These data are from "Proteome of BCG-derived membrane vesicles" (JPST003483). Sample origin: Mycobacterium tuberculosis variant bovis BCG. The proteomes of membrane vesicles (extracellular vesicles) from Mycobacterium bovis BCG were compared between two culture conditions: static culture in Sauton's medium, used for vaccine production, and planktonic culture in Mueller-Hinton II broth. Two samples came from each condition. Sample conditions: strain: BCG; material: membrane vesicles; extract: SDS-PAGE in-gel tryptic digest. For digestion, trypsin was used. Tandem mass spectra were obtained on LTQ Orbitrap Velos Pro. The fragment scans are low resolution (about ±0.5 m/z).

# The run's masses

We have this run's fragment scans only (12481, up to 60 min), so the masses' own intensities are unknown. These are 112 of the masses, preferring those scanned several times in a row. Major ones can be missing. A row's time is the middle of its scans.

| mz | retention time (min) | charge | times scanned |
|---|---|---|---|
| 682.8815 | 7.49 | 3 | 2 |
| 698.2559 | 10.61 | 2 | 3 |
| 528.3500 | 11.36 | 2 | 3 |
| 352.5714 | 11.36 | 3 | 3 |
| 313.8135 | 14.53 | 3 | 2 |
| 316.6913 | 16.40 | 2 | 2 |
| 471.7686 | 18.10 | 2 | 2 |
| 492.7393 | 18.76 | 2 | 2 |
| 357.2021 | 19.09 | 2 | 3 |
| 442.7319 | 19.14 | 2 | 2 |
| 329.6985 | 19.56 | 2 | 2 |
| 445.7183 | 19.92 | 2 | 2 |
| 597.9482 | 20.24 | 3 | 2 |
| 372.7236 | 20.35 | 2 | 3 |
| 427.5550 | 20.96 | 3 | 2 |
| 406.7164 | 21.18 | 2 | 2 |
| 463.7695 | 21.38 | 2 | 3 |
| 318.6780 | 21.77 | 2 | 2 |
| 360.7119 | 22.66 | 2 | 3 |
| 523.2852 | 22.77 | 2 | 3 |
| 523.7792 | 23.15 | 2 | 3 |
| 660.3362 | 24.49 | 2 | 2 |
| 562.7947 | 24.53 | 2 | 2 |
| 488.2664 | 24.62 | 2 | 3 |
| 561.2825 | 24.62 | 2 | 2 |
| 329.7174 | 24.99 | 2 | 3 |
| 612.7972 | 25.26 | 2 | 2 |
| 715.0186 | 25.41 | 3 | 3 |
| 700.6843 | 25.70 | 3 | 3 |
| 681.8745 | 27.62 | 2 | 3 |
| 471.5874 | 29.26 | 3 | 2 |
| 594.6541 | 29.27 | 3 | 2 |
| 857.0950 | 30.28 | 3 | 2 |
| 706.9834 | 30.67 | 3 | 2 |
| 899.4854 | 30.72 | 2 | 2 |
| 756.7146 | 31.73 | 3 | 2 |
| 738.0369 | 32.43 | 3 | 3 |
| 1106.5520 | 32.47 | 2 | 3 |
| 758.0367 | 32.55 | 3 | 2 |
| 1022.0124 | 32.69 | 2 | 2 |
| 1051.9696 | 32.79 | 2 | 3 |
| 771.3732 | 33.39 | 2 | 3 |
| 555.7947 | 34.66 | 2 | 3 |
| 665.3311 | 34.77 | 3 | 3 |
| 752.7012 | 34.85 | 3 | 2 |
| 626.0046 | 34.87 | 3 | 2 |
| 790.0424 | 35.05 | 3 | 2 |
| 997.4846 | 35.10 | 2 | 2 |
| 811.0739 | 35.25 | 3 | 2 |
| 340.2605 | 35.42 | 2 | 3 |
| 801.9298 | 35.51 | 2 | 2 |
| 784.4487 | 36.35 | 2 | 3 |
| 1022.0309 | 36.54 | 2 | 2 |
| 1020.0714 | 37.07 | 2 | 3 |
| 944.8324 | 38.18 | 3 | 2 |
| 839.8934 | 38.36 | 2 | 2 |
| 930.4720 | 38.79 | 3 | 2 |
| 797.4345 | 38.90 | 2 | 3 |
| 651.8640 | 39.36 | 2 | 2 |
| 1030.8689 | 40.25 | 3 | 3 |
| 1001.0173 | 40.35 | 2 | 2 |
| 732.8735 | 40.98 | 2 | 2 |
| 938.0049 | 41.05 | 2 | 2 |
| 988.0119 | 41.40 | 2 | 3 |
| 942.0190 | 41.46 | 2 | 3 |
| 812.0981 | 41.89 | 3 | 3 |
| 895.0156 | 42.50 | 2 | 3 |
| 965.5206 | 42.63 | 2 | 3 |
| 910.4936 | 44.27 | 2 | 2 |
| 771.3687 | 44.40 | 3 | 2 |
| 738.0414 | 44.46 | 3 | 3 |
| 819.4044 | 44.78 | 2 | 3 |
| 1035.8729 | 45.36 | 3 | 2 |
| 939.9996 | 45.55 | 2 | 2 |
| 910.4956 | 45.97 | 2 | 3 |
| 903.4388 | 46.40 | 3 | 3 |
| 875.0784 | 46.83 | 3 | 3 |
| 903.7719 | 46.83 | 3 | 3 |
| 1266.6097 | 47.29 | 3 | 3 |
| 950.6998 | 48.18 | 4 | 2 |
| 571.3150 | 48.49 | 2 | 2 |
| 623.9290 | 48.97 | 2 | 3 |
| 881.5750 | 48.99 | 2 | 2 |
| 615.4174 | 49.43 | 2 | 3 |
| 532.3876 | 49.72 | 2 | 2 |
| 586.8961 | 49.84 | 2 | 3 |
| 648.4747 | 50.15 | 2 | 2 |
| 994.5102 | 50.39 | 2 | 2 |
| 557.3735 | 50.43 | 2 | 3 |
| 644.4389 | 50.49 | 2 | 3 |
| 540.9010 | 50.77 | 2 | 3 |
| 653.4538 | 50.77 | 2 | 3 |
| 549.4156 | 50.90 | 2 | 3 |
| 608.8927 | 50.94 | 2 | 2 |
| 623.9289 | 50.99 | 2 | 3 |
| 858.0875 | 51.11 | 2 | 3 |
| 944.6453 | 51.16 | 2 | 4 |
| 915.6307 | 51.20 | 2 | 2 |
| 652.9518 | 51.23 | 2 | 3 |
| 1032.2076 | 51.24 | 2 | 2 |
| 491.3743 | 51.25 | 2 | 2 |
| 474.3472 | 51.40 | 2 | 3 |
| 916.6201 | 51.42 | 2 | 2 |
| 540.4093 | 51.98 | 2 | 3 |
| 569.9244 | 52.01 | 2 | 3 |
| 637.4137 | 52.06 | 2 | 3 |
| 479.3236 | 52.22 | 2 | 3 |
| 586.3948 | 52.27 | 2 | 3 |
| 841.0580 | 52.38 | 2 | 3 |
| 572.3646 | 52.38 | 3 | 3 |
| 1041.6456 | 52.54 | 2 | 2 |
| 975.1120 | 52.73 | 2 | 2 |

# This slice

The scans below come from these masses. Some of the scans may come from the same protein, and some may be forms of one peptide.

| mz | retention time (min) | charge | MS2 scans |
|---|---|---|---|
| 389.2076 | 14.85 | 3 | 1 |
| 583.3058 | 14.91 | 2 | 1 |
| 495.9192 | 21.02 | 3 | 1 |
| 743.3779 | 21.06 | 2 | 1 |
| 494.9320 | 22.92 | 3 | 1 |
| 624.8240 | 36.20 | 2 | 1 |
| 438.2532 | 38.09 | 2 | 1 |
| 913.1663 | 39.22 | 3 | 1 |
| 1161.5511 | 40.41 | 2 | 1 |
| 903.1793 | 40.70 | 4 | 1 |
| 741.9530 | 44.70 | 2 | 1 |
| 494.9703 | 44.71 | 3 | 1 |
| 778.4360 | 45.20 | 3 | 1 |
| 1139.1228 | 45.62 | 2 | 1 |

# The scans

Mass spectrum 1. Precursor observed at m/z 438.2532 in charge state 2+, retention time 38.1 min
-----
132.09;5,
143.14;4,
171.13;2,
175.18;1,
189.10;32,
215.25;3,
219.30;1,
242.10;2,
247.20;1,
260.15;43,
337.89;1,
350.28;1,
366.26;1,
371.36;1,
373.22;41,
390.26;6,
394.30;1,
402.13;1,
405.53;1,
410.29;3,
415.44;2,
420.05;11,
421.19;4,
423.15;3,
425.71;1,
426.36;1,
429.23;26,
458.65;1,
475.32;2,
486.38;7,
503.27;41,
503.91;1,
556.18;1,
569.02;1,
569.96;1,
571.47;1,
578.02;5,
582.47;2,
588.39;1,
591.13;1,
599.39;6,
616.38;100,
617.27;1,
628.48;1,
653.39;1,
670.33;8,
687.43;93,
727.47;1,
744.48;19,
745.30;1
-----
Annotated peaks: 390.26: y4; 503.27: y5 +L; 616.38: y6 +L; 687.43: y7 +A; 189.10: b2 +ST; 260.15: b3 +A; 373.22: b4 +L; 599.39: y6-NH3; 670.33: y7-NH3; 429.23: parent-H2O 2+; 617.27: y6 M+1
Sequences that fit:
  STALLGASR 99%
Protein: Uncharacterized protein (ERS007739_05488, A0A916LHP9)

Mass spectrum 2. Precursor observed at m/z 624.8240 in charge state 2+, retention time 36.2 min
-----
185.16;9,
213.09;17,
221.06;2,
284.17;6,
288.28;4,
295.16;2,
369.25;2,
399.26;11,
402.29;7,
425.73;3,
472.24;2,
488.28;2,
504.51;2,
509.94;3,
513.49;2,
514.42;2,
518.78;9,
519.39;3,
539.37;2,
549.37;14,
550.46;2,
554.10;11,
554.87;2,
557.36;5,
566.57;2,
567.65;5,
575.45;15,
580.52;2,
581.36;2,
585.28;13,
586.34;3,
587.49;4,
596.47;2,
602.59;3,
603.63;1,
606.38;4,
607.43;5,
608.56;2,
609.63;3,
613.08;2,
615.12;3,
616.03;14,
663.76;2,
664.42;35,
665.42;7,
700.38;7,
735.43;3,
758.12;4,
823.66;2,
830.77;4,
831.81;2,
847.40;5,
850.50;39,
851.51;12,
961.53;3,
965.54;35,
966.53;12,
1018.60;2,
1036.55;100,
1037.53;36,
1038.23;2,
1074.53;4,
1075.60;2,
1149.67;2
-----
Annotated peaks: 288.28: y2 +IR; 402.29: y3 +N; 549.37: y4 +F; 664.42: y5 +D; 850.50: y6 +W; 425.73: y6 2+; 965.54: y7 +D; 1036.55: y8 +A; 518.78: y8 2+; 1149.67: y9 +L; 575.45: y9 2+; 213.09: b2 +VL; 284.17: b3 +A; 399.26: b4 +D; 585.28: b5 +W; 700.38: b6 +D; 847.40: b7 +F; 961.53: b8 +N; 1074.53: b9 +I; 1018.60: y8-H2O; 185.16: a2; 557.36: a5; 616.03: parent-H2O 2+; 550.46: y4 M+1; 586.34: b5 M+1; 665.42: y5 M+1; 851.51: y6 M+1; 966.53: y7 M+1; 1037.53: y8 M+1; 1075.60: b9 M+1
Sequences that fit:
  VLADWDFNIR 99%
Protein: PGL/p-HBAD biosynthesis glycosyltransferase Rv2957 (Rv2957, P9WMX7)

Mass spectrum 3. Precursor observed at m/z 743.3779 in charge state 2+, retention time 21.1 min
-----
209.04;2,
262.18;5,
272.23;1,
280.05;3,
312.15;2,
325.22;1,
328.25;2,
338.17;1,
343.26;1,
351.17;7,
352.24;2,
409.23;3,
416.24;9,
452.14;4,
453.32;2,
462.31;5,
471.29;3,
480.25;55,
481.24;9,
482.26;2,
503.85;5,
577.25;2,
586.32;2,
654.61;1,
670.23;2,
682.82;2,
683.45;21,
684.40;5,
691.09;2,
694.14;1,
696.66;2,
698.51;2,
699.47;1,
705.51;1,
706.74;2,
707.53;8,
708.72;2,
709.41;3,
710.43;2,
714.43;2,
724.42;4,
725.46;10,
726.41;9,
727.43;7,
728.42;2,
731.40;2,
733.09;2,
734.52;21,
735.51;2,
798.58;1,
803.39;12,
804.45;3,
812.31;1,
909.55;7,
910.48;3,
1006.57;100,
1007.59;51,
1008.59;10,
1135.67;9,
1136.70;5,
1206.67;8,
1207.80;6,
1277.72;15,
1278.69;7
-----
Annotated peaks: 586.32: y6; 683.45: y7 +P; 909.55: y9 +PE; 1006.57: y10 +P; 503.85: y10 2+; 1135.67: y11 +E; 1206.67: y12 +A; 1277.72: y13 +A; 280.05: b3 +HAA; 351.17: b4 +A; 480.25: b5 +E; 803.39: b8 +PPE; 471.29: y5-H2O; 262.18: b3-H2O; 462.31: b5-H2O; 452.14: a5; 734.52: parent-H2O 2+; 352.24: b4 M+1; 481.24: b5 M+1; 684.40: y7 M+1; 804.45: b8 M+1; 910.48: y9 M+1; 1007.59: y10 M+1; 1136.70: y11 M+1; 1207.80: y12 M+1; 1278.69: y13 M+1
Sequences that fit:
  HAAAEPPEPPSAGVR 99%
Protein: Transmembrane alanine and glycine rich protein (ERS007720_01611, A0A655IQZ8)

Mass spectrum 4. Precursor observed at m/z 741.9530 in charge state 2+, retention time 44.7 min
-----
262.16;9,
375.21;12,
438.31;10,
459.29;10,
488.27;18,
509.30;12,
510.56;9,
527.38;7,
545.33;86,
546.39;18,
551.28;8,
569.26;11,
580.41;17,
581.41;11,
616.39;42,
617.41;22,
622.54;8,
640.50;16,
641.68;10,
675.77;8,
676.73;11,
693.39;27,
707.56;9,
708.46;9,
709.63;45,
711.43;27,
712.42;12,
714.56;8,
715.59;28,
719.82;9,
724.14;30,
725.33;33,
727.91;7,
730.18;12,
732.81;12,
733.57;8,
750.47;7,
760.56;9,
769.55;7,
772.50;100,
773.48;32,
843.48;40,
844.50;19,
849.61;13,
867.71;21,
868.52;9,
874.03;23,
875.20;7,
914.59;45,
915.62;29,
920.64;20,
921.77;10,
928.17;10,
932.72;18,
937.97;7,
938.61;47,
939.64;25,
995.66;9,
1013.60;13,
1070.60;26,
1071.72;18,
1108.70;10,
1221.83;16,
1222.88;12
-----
Annotated peaks: 262.16: y2 +SR; 375.21: y3 +L; 488.27: y4 +L; 545.33: y5 +G; 616.39: y6 +A; 715.59: y7 +V; 772.50: y8 +G; 843.48: y9 +A; 914.59: y10 +A; 1013.60: y11 +V; 1070.60: y12 +G; 569.26: b6; 640.50: b7 +A; 711.43: b8 +A; 938.61: b11 +GVA; 1108.70: b13 +GL; 1221.83: b14 +L; 527.38: y5-H2O; 551.28: b6-H2O; 622.54: b7-H2O; 693.39: b8-H2O; 750.47: b9-H2O; 849.61: b10-H2O; 920.64: b11-H2O; 995.66: b12 or y11-H2O; 732.81: parent-H2O 2+; 546.39: y5 M+1; 617.41: y6 M+1; 712.42: b8 M+1; 773.48: y8 M+1; 844.50: y9 M+1; 915.62: y10 M+1; 921.77: b11-H2O M+1; 939.64: b11 M+1; 1071.72: y12 M+1; 1222.88: b14 M+1
Sequences that fit:
  LSVIGVAAGVAGLLSR 99%
Protein: Peptidase M28 (DSJ38_18100, A0AB73YNW0)

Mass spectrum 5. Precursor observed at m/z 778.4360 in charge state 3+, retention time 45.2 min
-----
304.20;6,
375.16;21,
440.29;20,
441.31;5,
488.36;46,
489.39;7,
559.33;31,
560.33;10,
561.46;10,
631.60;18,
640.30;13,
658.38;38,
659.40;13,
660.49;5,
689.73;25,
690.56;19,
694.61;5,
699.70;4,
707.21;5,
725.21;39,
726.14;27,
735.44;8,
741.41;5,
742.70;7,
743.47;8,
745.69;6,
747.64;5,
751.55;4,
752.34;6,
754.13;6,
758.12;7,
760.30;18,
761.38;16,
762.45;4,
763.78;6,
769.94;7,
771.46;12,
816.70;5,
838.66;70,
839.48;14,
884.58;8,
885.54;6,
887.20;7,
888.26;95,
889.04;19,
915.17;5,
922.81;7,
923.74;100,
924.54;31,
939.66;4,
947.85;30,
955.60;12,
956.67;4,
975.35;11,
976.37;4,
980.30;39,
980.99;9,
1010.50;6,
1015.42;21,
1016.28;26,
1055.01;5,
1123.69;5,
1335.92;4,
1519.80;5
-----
Annotated peaks: 304.20: y2 +ER; 375.16: y3 +A; 488.36: y4 +L; 559.33: y5 +A; 658.38: y6 +V; 771.46: y7 +L; 884.58: y8 +L; 955.60: y9 +A; 947.85: y19 2+; 440.29: b4; 689.73: b14 2+; 725.21: b15 2+ +A; 838.66: b17 2+ +LL; 888.26: b18 2+ +V; 923.74: b19 2+ +A; 980.30: b20 2+ +L; 1015.42: b21 2+ +A; 631.60: b13-H2O 2+; 640.30: b13 2+ or y6-H2O; 441.31: b4 M+1; 489.39: y4 M+1; 560.33: y5 M+1; 659.40: y6 M+1; 885.54: y8 M+1; 956.67: y9 M+1
Sequences that fit:
  [+57.0215]-SPVVPGANDNLSAVALLVALAER 35%
Protein: Peptidase M28 (DSJ38_18100, A0AB73YNW0), if the peptide is right

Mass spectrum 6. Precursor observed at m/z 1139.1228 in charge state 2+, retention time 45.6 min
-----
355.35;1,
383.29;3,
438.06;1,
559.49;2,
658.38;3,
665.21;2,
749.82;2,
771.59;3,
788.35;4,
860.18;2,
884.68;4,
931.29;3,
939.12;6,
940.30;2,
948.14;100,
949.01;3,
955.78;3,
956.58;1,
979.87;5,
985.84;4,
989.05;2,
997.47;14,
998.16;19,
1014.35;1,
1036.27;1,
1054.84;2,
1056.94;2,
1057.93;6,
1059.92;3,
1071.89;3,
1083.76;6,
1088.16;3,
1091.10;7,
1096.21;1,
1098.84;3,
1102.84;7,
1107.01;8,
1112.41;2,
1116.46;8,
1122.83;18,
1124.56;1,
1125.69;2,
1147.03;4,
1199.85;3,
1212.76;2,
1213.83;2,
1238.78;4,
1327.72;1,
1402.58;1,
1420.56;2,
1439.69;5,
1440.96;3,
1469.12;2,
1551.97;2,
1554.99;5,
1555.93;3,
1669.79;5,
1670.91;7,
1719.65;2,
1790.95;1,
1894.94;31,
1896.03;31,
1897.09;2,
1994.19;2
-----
Annotated peaks: 559.49: y5; 658.38: y6 +V; 771.59: y7 +L; 884.68: y8 +L; 955.78: y9 +A; 1054.84: y10 +V; 1212.76: y12 +SA; 1439.69: y14 +NL; 1554.99: y15 +D; 1669.79: y16 +N[+0.9840]; 1894.94: y19 +PGA; 948.14: y19 2+; 997.47: y20 2+ +V; 383.29: b4; 939.12: y19-H2O 2+; 956.58: y9 M+1; 1555.93: y15 M+1; 1896.03: y19 M+1
Sequences that fit:
  SPVVPGAN[+0.9840]DNLSAVALLVALAER 55%
  SPVVPGANDN[+0.9840]LSAVALLVALAER 35%
Protein: Peptidase M28 (DSJ38_18100, A0AB73YNW0)

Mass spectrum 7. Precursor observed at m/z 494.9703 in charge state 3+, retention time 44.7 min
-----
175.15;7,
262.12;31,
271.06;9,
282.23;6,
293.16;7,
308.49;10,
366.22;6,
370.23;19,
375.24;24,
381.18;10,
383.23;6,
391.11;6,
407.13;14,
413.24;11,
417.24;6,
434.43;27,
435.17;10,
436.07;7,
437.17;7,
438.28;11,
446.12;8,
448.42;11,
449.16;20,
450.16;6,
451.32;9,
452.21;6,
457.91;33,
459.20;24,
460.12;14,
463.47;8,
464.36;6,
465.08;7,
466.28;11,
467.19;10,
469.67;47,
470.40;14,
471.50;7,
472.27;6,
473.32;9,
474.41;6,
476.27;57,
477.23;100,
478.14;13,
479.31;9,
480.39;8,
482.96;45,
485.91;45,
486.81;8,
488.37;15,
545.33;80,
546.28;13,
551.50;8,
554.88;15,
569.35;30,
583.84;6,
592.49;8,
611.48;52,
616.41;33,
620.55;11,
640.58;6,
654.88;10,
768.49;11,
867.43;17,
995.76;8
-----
The same neutral mass as scan 4, in a different charge state and at about the same time. Recurring here: scan 4's b6, y2, y3, y4, y5 and y6.
Annotated peaks: 175.15: y1 +R; 262.12: y2 +S; 375.24: y3 +L; 488.37: y4 +L; 545.33: y5 +G; 616.41: y6 +A; 457.91: y10 2+; 592.49: y13 2+ +IGV; 413.24: b4; 569.35: b6 +GV; 768.49: b9 +AAG; 867.43: b10 +V; 434.43: b10 2+; 469.67: b11 2+ +A; 554.88: b13 2+ +GL; 611.48: b14 2+ +L; 654.88: b15 2+ +S; 282.23: b3-H2O; 546.28: y5 M+1
Sequences that fit:
  LSVIGVAAGVAGLLSR 99%
Protein: Peptidase M28 (DSJ38_18100, A0AB73YNW0)

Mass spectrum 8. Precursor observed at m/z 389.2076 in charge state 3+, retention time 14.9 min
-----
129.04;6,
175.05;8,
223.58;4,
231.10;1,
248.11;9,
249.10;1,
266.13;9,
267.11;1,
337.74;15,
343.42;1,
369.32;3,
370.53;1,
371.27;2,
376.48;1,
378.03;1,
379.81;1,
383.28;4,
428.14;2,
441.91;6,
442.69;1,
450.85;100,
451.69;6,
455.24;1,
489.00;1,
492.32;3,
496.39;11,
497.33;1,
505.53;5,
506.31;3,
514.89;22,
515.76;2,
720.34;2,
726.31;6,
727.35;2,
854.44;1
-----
Annotated peaks: 175.05: y1 +R; 223.58: y3 2+ +RD; 337.74: y5 2+ +LD; 450.85: y7 2+ +PE; 514.89: y8 2+ +K; 266.13: b2 +HK; 492.32: b4 +PE; 496.39: b8 2+; 441.91: y7-H2O 2+; 248.11: b2-H2O; 383.28: parent-H2O 3+
Sequences that fit:
  HKPELDRDR 99%
Protein: Peptidase M28 (DSJ38_18100, A0AB73YNW0)

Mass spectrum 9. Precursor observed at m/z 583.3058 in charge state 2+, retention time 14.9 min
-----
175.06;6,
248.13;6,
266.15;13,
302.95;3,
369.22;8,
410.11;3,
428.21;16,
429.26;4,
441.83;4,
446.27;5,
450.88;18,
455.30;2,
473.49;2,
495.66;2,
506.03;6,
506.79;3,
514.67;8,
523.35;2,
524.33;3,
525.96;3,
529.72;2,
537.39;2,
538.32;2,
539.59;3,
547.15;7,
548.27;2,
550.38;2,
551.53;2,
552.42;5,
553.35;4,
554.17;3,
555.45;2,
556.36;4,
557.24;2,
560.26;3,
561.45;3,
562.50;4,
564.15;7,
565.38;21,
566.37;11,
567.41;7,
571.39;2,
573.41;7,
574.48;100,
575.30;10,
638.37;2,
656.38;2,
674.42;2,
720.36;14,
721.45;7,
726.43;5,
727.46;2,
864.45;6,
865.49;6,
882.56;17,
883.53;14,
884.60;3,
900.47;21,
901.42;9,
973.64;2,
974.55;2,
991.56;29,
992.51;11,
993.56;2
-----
Same neutral mass as scan 8, in a different charge state and at about the same time. Shared peaks include that scan's b2, y1, y7 2+ and y8 2+.
Annotated peaks: 175.06: y1 +R; 446.27: y3 +RD; 900.47: y7; 450.88: y7 2+; 514.67: y8 2+ +K; 266.15: b2 +HK; 720.36: b6; 991.56: b8 +RD; 428.21: y3-H2O; 656.38: y5-H2O; 248.13: b2-H2O; 574.48: parent-H2O 2+; 721.45: b6 M+1; 901.42: y7 M+1; 992.51: b8 M+1
Sequences that fit:
  HKPELDRDR 98%
Protein: Peptidase M28 (DSJ38_18100, A0AB73YNW0)

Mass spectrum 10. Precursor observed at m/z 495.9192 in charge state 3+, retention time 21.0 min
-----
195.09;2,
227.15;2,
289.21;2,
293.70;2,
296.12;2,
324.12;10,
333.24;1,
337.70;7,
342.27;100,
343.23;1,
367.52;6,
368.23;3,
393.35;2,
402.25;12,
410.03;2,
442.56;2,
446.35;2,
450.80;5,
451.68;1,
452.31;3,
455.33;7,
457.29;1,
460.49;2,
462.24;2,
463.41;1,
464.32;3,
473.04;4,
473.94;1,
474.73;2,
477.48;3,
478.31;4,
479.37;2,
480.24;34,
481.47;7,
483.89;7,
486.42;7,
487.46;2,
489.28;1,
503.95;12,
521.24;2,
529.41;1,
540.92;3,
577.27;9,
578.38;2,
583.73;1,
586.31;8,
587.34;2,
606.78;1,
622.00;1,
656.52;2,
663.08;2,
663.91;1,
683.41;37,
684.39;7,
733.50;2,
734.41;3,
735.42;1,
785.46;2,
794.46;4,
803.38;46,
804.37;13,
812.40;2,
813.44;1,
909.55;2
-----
The same neutral mass as scan 3, at another charge and at about the same time. Recurring here: scan 3's b5, b8, y6, y7 and y10 2+.
Annotated peaks: 402.25: y4; 586.31: y6 +PS; 293.70: y6 2+; 683.41: y7 +P; 342.27: y7 2+; 812.40: y8 +E; 455.33: y9 2+ +P; 503.95: y10 2+ +P; 480.24: b5; 577.27: b6 +P; 289.21: b6 2+; 337.70: b7 2+ +P; 803.38: b8 +E; 450.80: b9 2+ +P; 656.52: b14 2+; 794.46: y8-H2O; 462.24: b5-H2O; 587.34: y6 M+1; 684.39: y7 M+1; 804.37: b8 M+1; 813.44: y8 M+1
Sequences that fit:
  HAAAEPPEPPSAGVR 99%
Protein: Transmembrane alanine and glycine rich protein (ERS007720_01611, A0A655IQZ8)

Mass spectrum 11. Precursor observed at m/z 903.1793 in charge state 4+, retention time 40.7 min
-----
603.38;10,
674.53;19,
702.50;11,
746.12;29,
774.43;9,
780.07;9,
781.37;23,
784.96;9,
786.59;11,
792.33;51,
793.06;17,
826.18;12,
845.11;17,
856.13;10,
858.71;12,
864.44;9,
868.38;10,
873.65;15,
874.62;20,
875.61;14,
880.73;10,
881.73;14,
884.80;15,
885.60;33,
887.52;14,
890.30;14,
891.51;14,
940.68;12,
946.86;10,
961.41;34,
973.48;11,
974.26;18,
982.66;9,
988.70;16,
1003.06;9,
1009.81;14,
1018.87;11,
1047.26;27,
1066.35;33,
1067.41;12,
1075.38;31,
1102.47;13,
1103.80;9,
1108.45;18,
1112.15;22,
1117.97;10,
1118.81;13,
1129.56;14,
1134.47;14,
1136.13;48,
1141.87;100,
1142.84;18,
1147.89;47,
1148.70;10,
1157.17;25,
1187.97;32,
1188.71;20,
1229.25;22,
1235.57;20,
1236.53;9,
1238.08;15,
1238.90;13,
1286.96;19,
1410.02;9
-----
Annotated peaks: 603.38: y5; 674.53: y6 +A; 874.62: y8 +TV; 961.41: y17 2+; 1187.97: y21 2+; 792.33: y21 3+; 1141.87: y30 3+; 1134.47: b10; 1235.57: b11 +T; 845.11: b15 2+; 875.61: y8 M+1; 1236.53: b11 M+1
Sequences that fit:
  SVANYHLM[+15.9949]SDTPENLC[+57.0215]YETVSHAVTVAESVIR selected as M+1 35%
  SVANYHLM[+15.9949]SDTPEN[+0.9840]LC[+57.0215]YETVSHAVTVAESVIR 30%
  SVAN[+0.9840]YHLM[+15.9949]SDTPENLC[+57.0215]YETVSHAVTVAESVIR 5%
Protein: Peptidase M28 (DSJ38_18100, A0AB73YNW0), if the peptide is right

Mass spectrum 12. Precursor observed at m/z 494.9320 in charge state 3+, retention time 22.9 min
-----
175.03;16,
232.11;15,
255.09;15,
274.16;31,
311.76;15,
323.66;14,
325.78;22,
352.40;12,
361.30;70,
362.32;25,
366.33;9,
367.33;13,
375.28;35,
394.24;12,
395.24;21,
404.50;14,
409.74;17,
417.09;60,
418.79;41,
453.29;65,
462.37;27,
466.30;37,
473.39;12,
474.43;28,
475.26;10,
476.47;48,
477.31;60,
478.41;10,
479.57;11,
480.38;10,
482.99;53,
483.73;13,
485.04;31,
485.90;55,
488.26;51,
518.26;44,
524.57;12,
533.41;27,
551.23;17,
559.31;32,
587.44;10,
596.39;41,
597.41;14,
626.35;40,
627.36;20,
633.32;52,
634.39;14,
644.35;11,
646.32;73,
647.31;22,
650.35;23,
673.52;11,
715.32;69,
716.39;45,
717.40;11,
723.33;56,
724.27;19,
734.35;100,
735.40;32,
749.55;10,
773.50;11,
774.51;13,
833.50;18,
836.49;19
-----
Annotated peaks: 175.03: y1 +R; 518.26: y4 +TIE; 633.32: y5 +D; 734.35: y6 +T; 833.50: y7 +V; 673.52: y12 2+; 551.23: b5; 650.35: b6 +V; 325.78: b6 2+; 749.55: b7 +V; 375.28: b7 2+; 366.33: b7-H2O 2+; 474.43: b9-H2O 2+; 394.24: a4 or b11 3+; 417.09: y3 or y7 2+; 634.39: y5 M+1; 735.40: y6 M+1
Sequences that fit:
  HGKVEVVTDTIER 90%
Protein: FAD-containing monooxygenase EthA (ethA, P9WNF9)

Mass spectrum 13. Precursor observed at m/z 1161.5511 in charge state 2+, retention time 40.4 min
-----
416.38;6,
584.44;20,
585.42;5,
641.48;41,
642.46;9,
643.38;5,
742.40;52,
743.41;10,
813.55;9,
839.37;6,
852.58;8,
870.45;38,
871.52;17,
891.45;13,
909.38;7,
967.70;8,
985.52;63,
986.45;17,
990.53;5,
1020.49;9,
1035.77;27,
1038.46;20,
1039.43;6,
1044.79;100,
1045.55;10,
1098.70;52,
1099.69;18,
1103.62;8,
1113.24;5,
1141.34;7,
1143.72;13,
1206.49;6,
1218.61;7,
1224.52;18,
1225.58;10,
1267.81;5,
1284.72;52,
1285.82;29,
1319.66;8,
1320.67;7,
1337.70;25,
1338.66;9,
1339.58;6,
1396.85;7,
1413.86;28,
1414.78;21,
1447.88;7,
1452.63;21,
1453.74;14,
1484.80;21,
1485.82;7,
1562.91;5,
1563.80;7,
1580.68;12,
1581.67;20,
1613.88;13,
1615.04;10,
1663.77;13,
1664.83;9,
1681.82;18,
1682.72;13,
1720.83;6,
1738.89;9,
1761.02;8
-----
Annotated peaks: 416.38: y4; 584.44: y6 +PA; 641.48: y7 +G; 742.40: y8 +T; 813.55: y9 +A; 870.45: y10 +G; 985.52: y11 +D; 1098.70: y12 +L; 1284.72: y13 +W; 1413.86: y14 +E; 1484.80: y15 +A; 1613.88: y16 +E; 1761.02: y17 +F; 1044.79: y20 2+ +PET; 909.38: b8; 1038.46: b9 +E; 1224.52: b10 +W; 1337.70: b11 +L; 1452.63: b12 +D; 1580.68: b14 +GA; 1681.82: b15 +T; 1738.89: b16 +G; 852.58: y10-H2O; 1267.81: y13-NH3; 1396.85: y14-NH3; 1035.77: y20-H2O 2+; 891.45: b8-H2O; 1020.49: b9-H2O; 1206.49: b10-H2O; 1319.66: b11-H2O; 1563.80: b14-NH3; 1663.77: b15-H2O; 1720.83: b16-H2O; 585.42: y6 M+1; 642.46: y7 M+1; 743.41: y8 M+1; 871.52: y10 M+1; 986.45: y11 M+1; 1039.43: b9 M+1; 1099.69: y12 M+1; 1225.58: b10 M+1; 1285.82: y13 M+1; 1338.66: b11 M+1; 1414.78: y14 M+1; 1453.74: b12 M+1; 1485.82: y15 M+1; 1615.04: y16 M+1; 1664.83: b15-H2O M+1; 1682.72: b15 M+1
Sequences that fit:
  FSPETFEAEWLDGATGPALGAR 99%
Protein: SRPBCC family protein (J8J21_08035, A0ABD4Q0T7)

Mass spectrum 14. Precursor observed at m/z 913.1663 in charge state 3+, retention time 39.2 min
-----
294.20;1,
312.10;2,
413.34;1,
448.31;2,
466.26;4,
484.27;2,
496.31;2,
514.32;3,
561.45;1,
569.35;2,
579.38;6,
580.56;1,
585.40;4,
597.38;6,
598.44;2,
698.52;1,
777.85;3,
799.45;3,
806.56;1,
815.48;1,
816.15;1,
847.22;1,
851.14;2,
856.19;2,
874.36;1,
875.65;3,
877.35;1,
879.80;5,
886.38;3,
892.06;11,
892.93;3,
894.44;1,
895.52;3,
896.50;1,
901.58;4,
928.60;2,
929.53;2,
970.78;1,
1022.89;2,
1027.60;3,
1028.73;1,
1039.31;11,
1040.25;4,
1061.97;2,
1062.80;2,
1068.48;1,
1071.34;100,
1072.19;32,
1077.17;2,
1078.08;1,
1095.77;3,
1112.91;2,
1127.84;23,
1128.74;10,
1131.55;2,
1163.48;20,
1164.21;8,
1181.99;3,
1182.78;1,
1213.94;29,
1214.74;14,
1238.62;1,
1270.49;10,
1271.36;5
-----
Annotated peaks: 585.40: y5; 799.45: y7 +TL; 1027.60: y9 +VE; 1071.34: y19 2+; 1127.84: y20 2+ +L; 1163.48: y21 2+ +A; 1213.94: y22 2+ +T; 1270.49: y23 2+ +I; 879.80: y24 3+ +P; 484.27: b5; 597.38: b6 +L; 856.19: b16 2+; 1112.91: b21 2+; 466.26: b5-H2O; 579.38: b6-H2O; 569.35: a6; 580.56: b6-H2O M+1; 598.44: b6 M+1; 1028.73: y9 M+1
Sequences that fit:
  TPITALPTELAAM[+15.9949]REVVETLAPIER 99%
Protein: Peptidase M28 (DSJ38_18100, A0AB73YNW0)

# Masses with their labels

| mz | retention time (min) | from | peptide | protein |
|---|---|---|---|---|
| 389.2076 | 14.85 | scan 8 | HKPELDRDR | Peptidase M28 (A0AB73YNW0) |
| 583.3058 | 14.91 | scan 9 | HKPELDRDR | Peptidase M28 (A0AB73YNW0) |
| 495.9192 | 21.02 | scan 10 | HAAAEPPEPPSAGVR | Transmembrane alanine and glycine rich protein (A0A655IQZ8) |
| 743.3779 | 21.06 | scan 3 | HAAAEPPEPPSAGVR | Transmembrane alanine and glycine rich protein (A0A655IQZ8) |
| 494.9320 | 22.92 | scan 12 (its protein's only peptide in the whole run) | HGKVEVVTDTIER | ethA (rests on one peptide) |
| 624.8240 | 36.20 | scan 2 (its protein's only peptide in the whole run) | VLADWDFNIR | Rv2957 (rests on one peptide) |
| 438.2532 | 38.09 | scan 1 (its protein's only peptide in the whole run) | STALLGASR | Uncharacterized protein (A0A916LHP9) (rests on one peptide) |
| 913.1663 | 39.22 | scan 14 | TPITALPTELAAM[+15.9949]REVVETLAPIER | Peptidase M28 (A0AB73YNW0) |
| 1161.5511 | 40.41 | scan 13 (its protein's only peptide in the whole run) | FSPETFEAEWLDGATGPALGAR | SRPBCC family protein (A0ABD4Q0T7) (rests on one peptide) |
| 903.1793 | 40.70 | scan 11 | SVANYHLM[+15.9949]SDTPENLC[+57.0215]YETVSHAVTVAESVIR selected as M+1 (only a guess) | Peptidase M28 (A0AB73YNW0), if the peptide is right |
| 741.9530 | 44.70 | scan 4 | LSVIGVAAGVAGLLSR | Peptidase M28 (A0AB73YNW0) |
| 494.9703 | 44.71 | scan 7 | LSVIGVAAGVAGLLSR | Peptidase M28 (A0AB73YNW0) |
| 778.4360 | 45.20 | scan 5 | [+57.0215]-SPVVPGANDNLSAVALLVALAER (only a guess) | Peptidase M28 (A0AB73YNW0), if the peptide is right |
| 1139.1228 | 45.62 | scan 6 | SPVVPGAN[+0.9840]DNLSAVALLVALAER (site uncertain) | Peptidase M28 (A0AB73YNW0) |

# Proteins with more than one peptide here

- Scans 4, 6, 7, 8, 9 and 14: 4 peptides of Peptidase M28 (DSJ38_18100, A0AB73YNW0). These scans cover residues 29-53, 97-112, 249-271 and 304-312 of its 428 residues. Scans 5 and 11 may belong here too.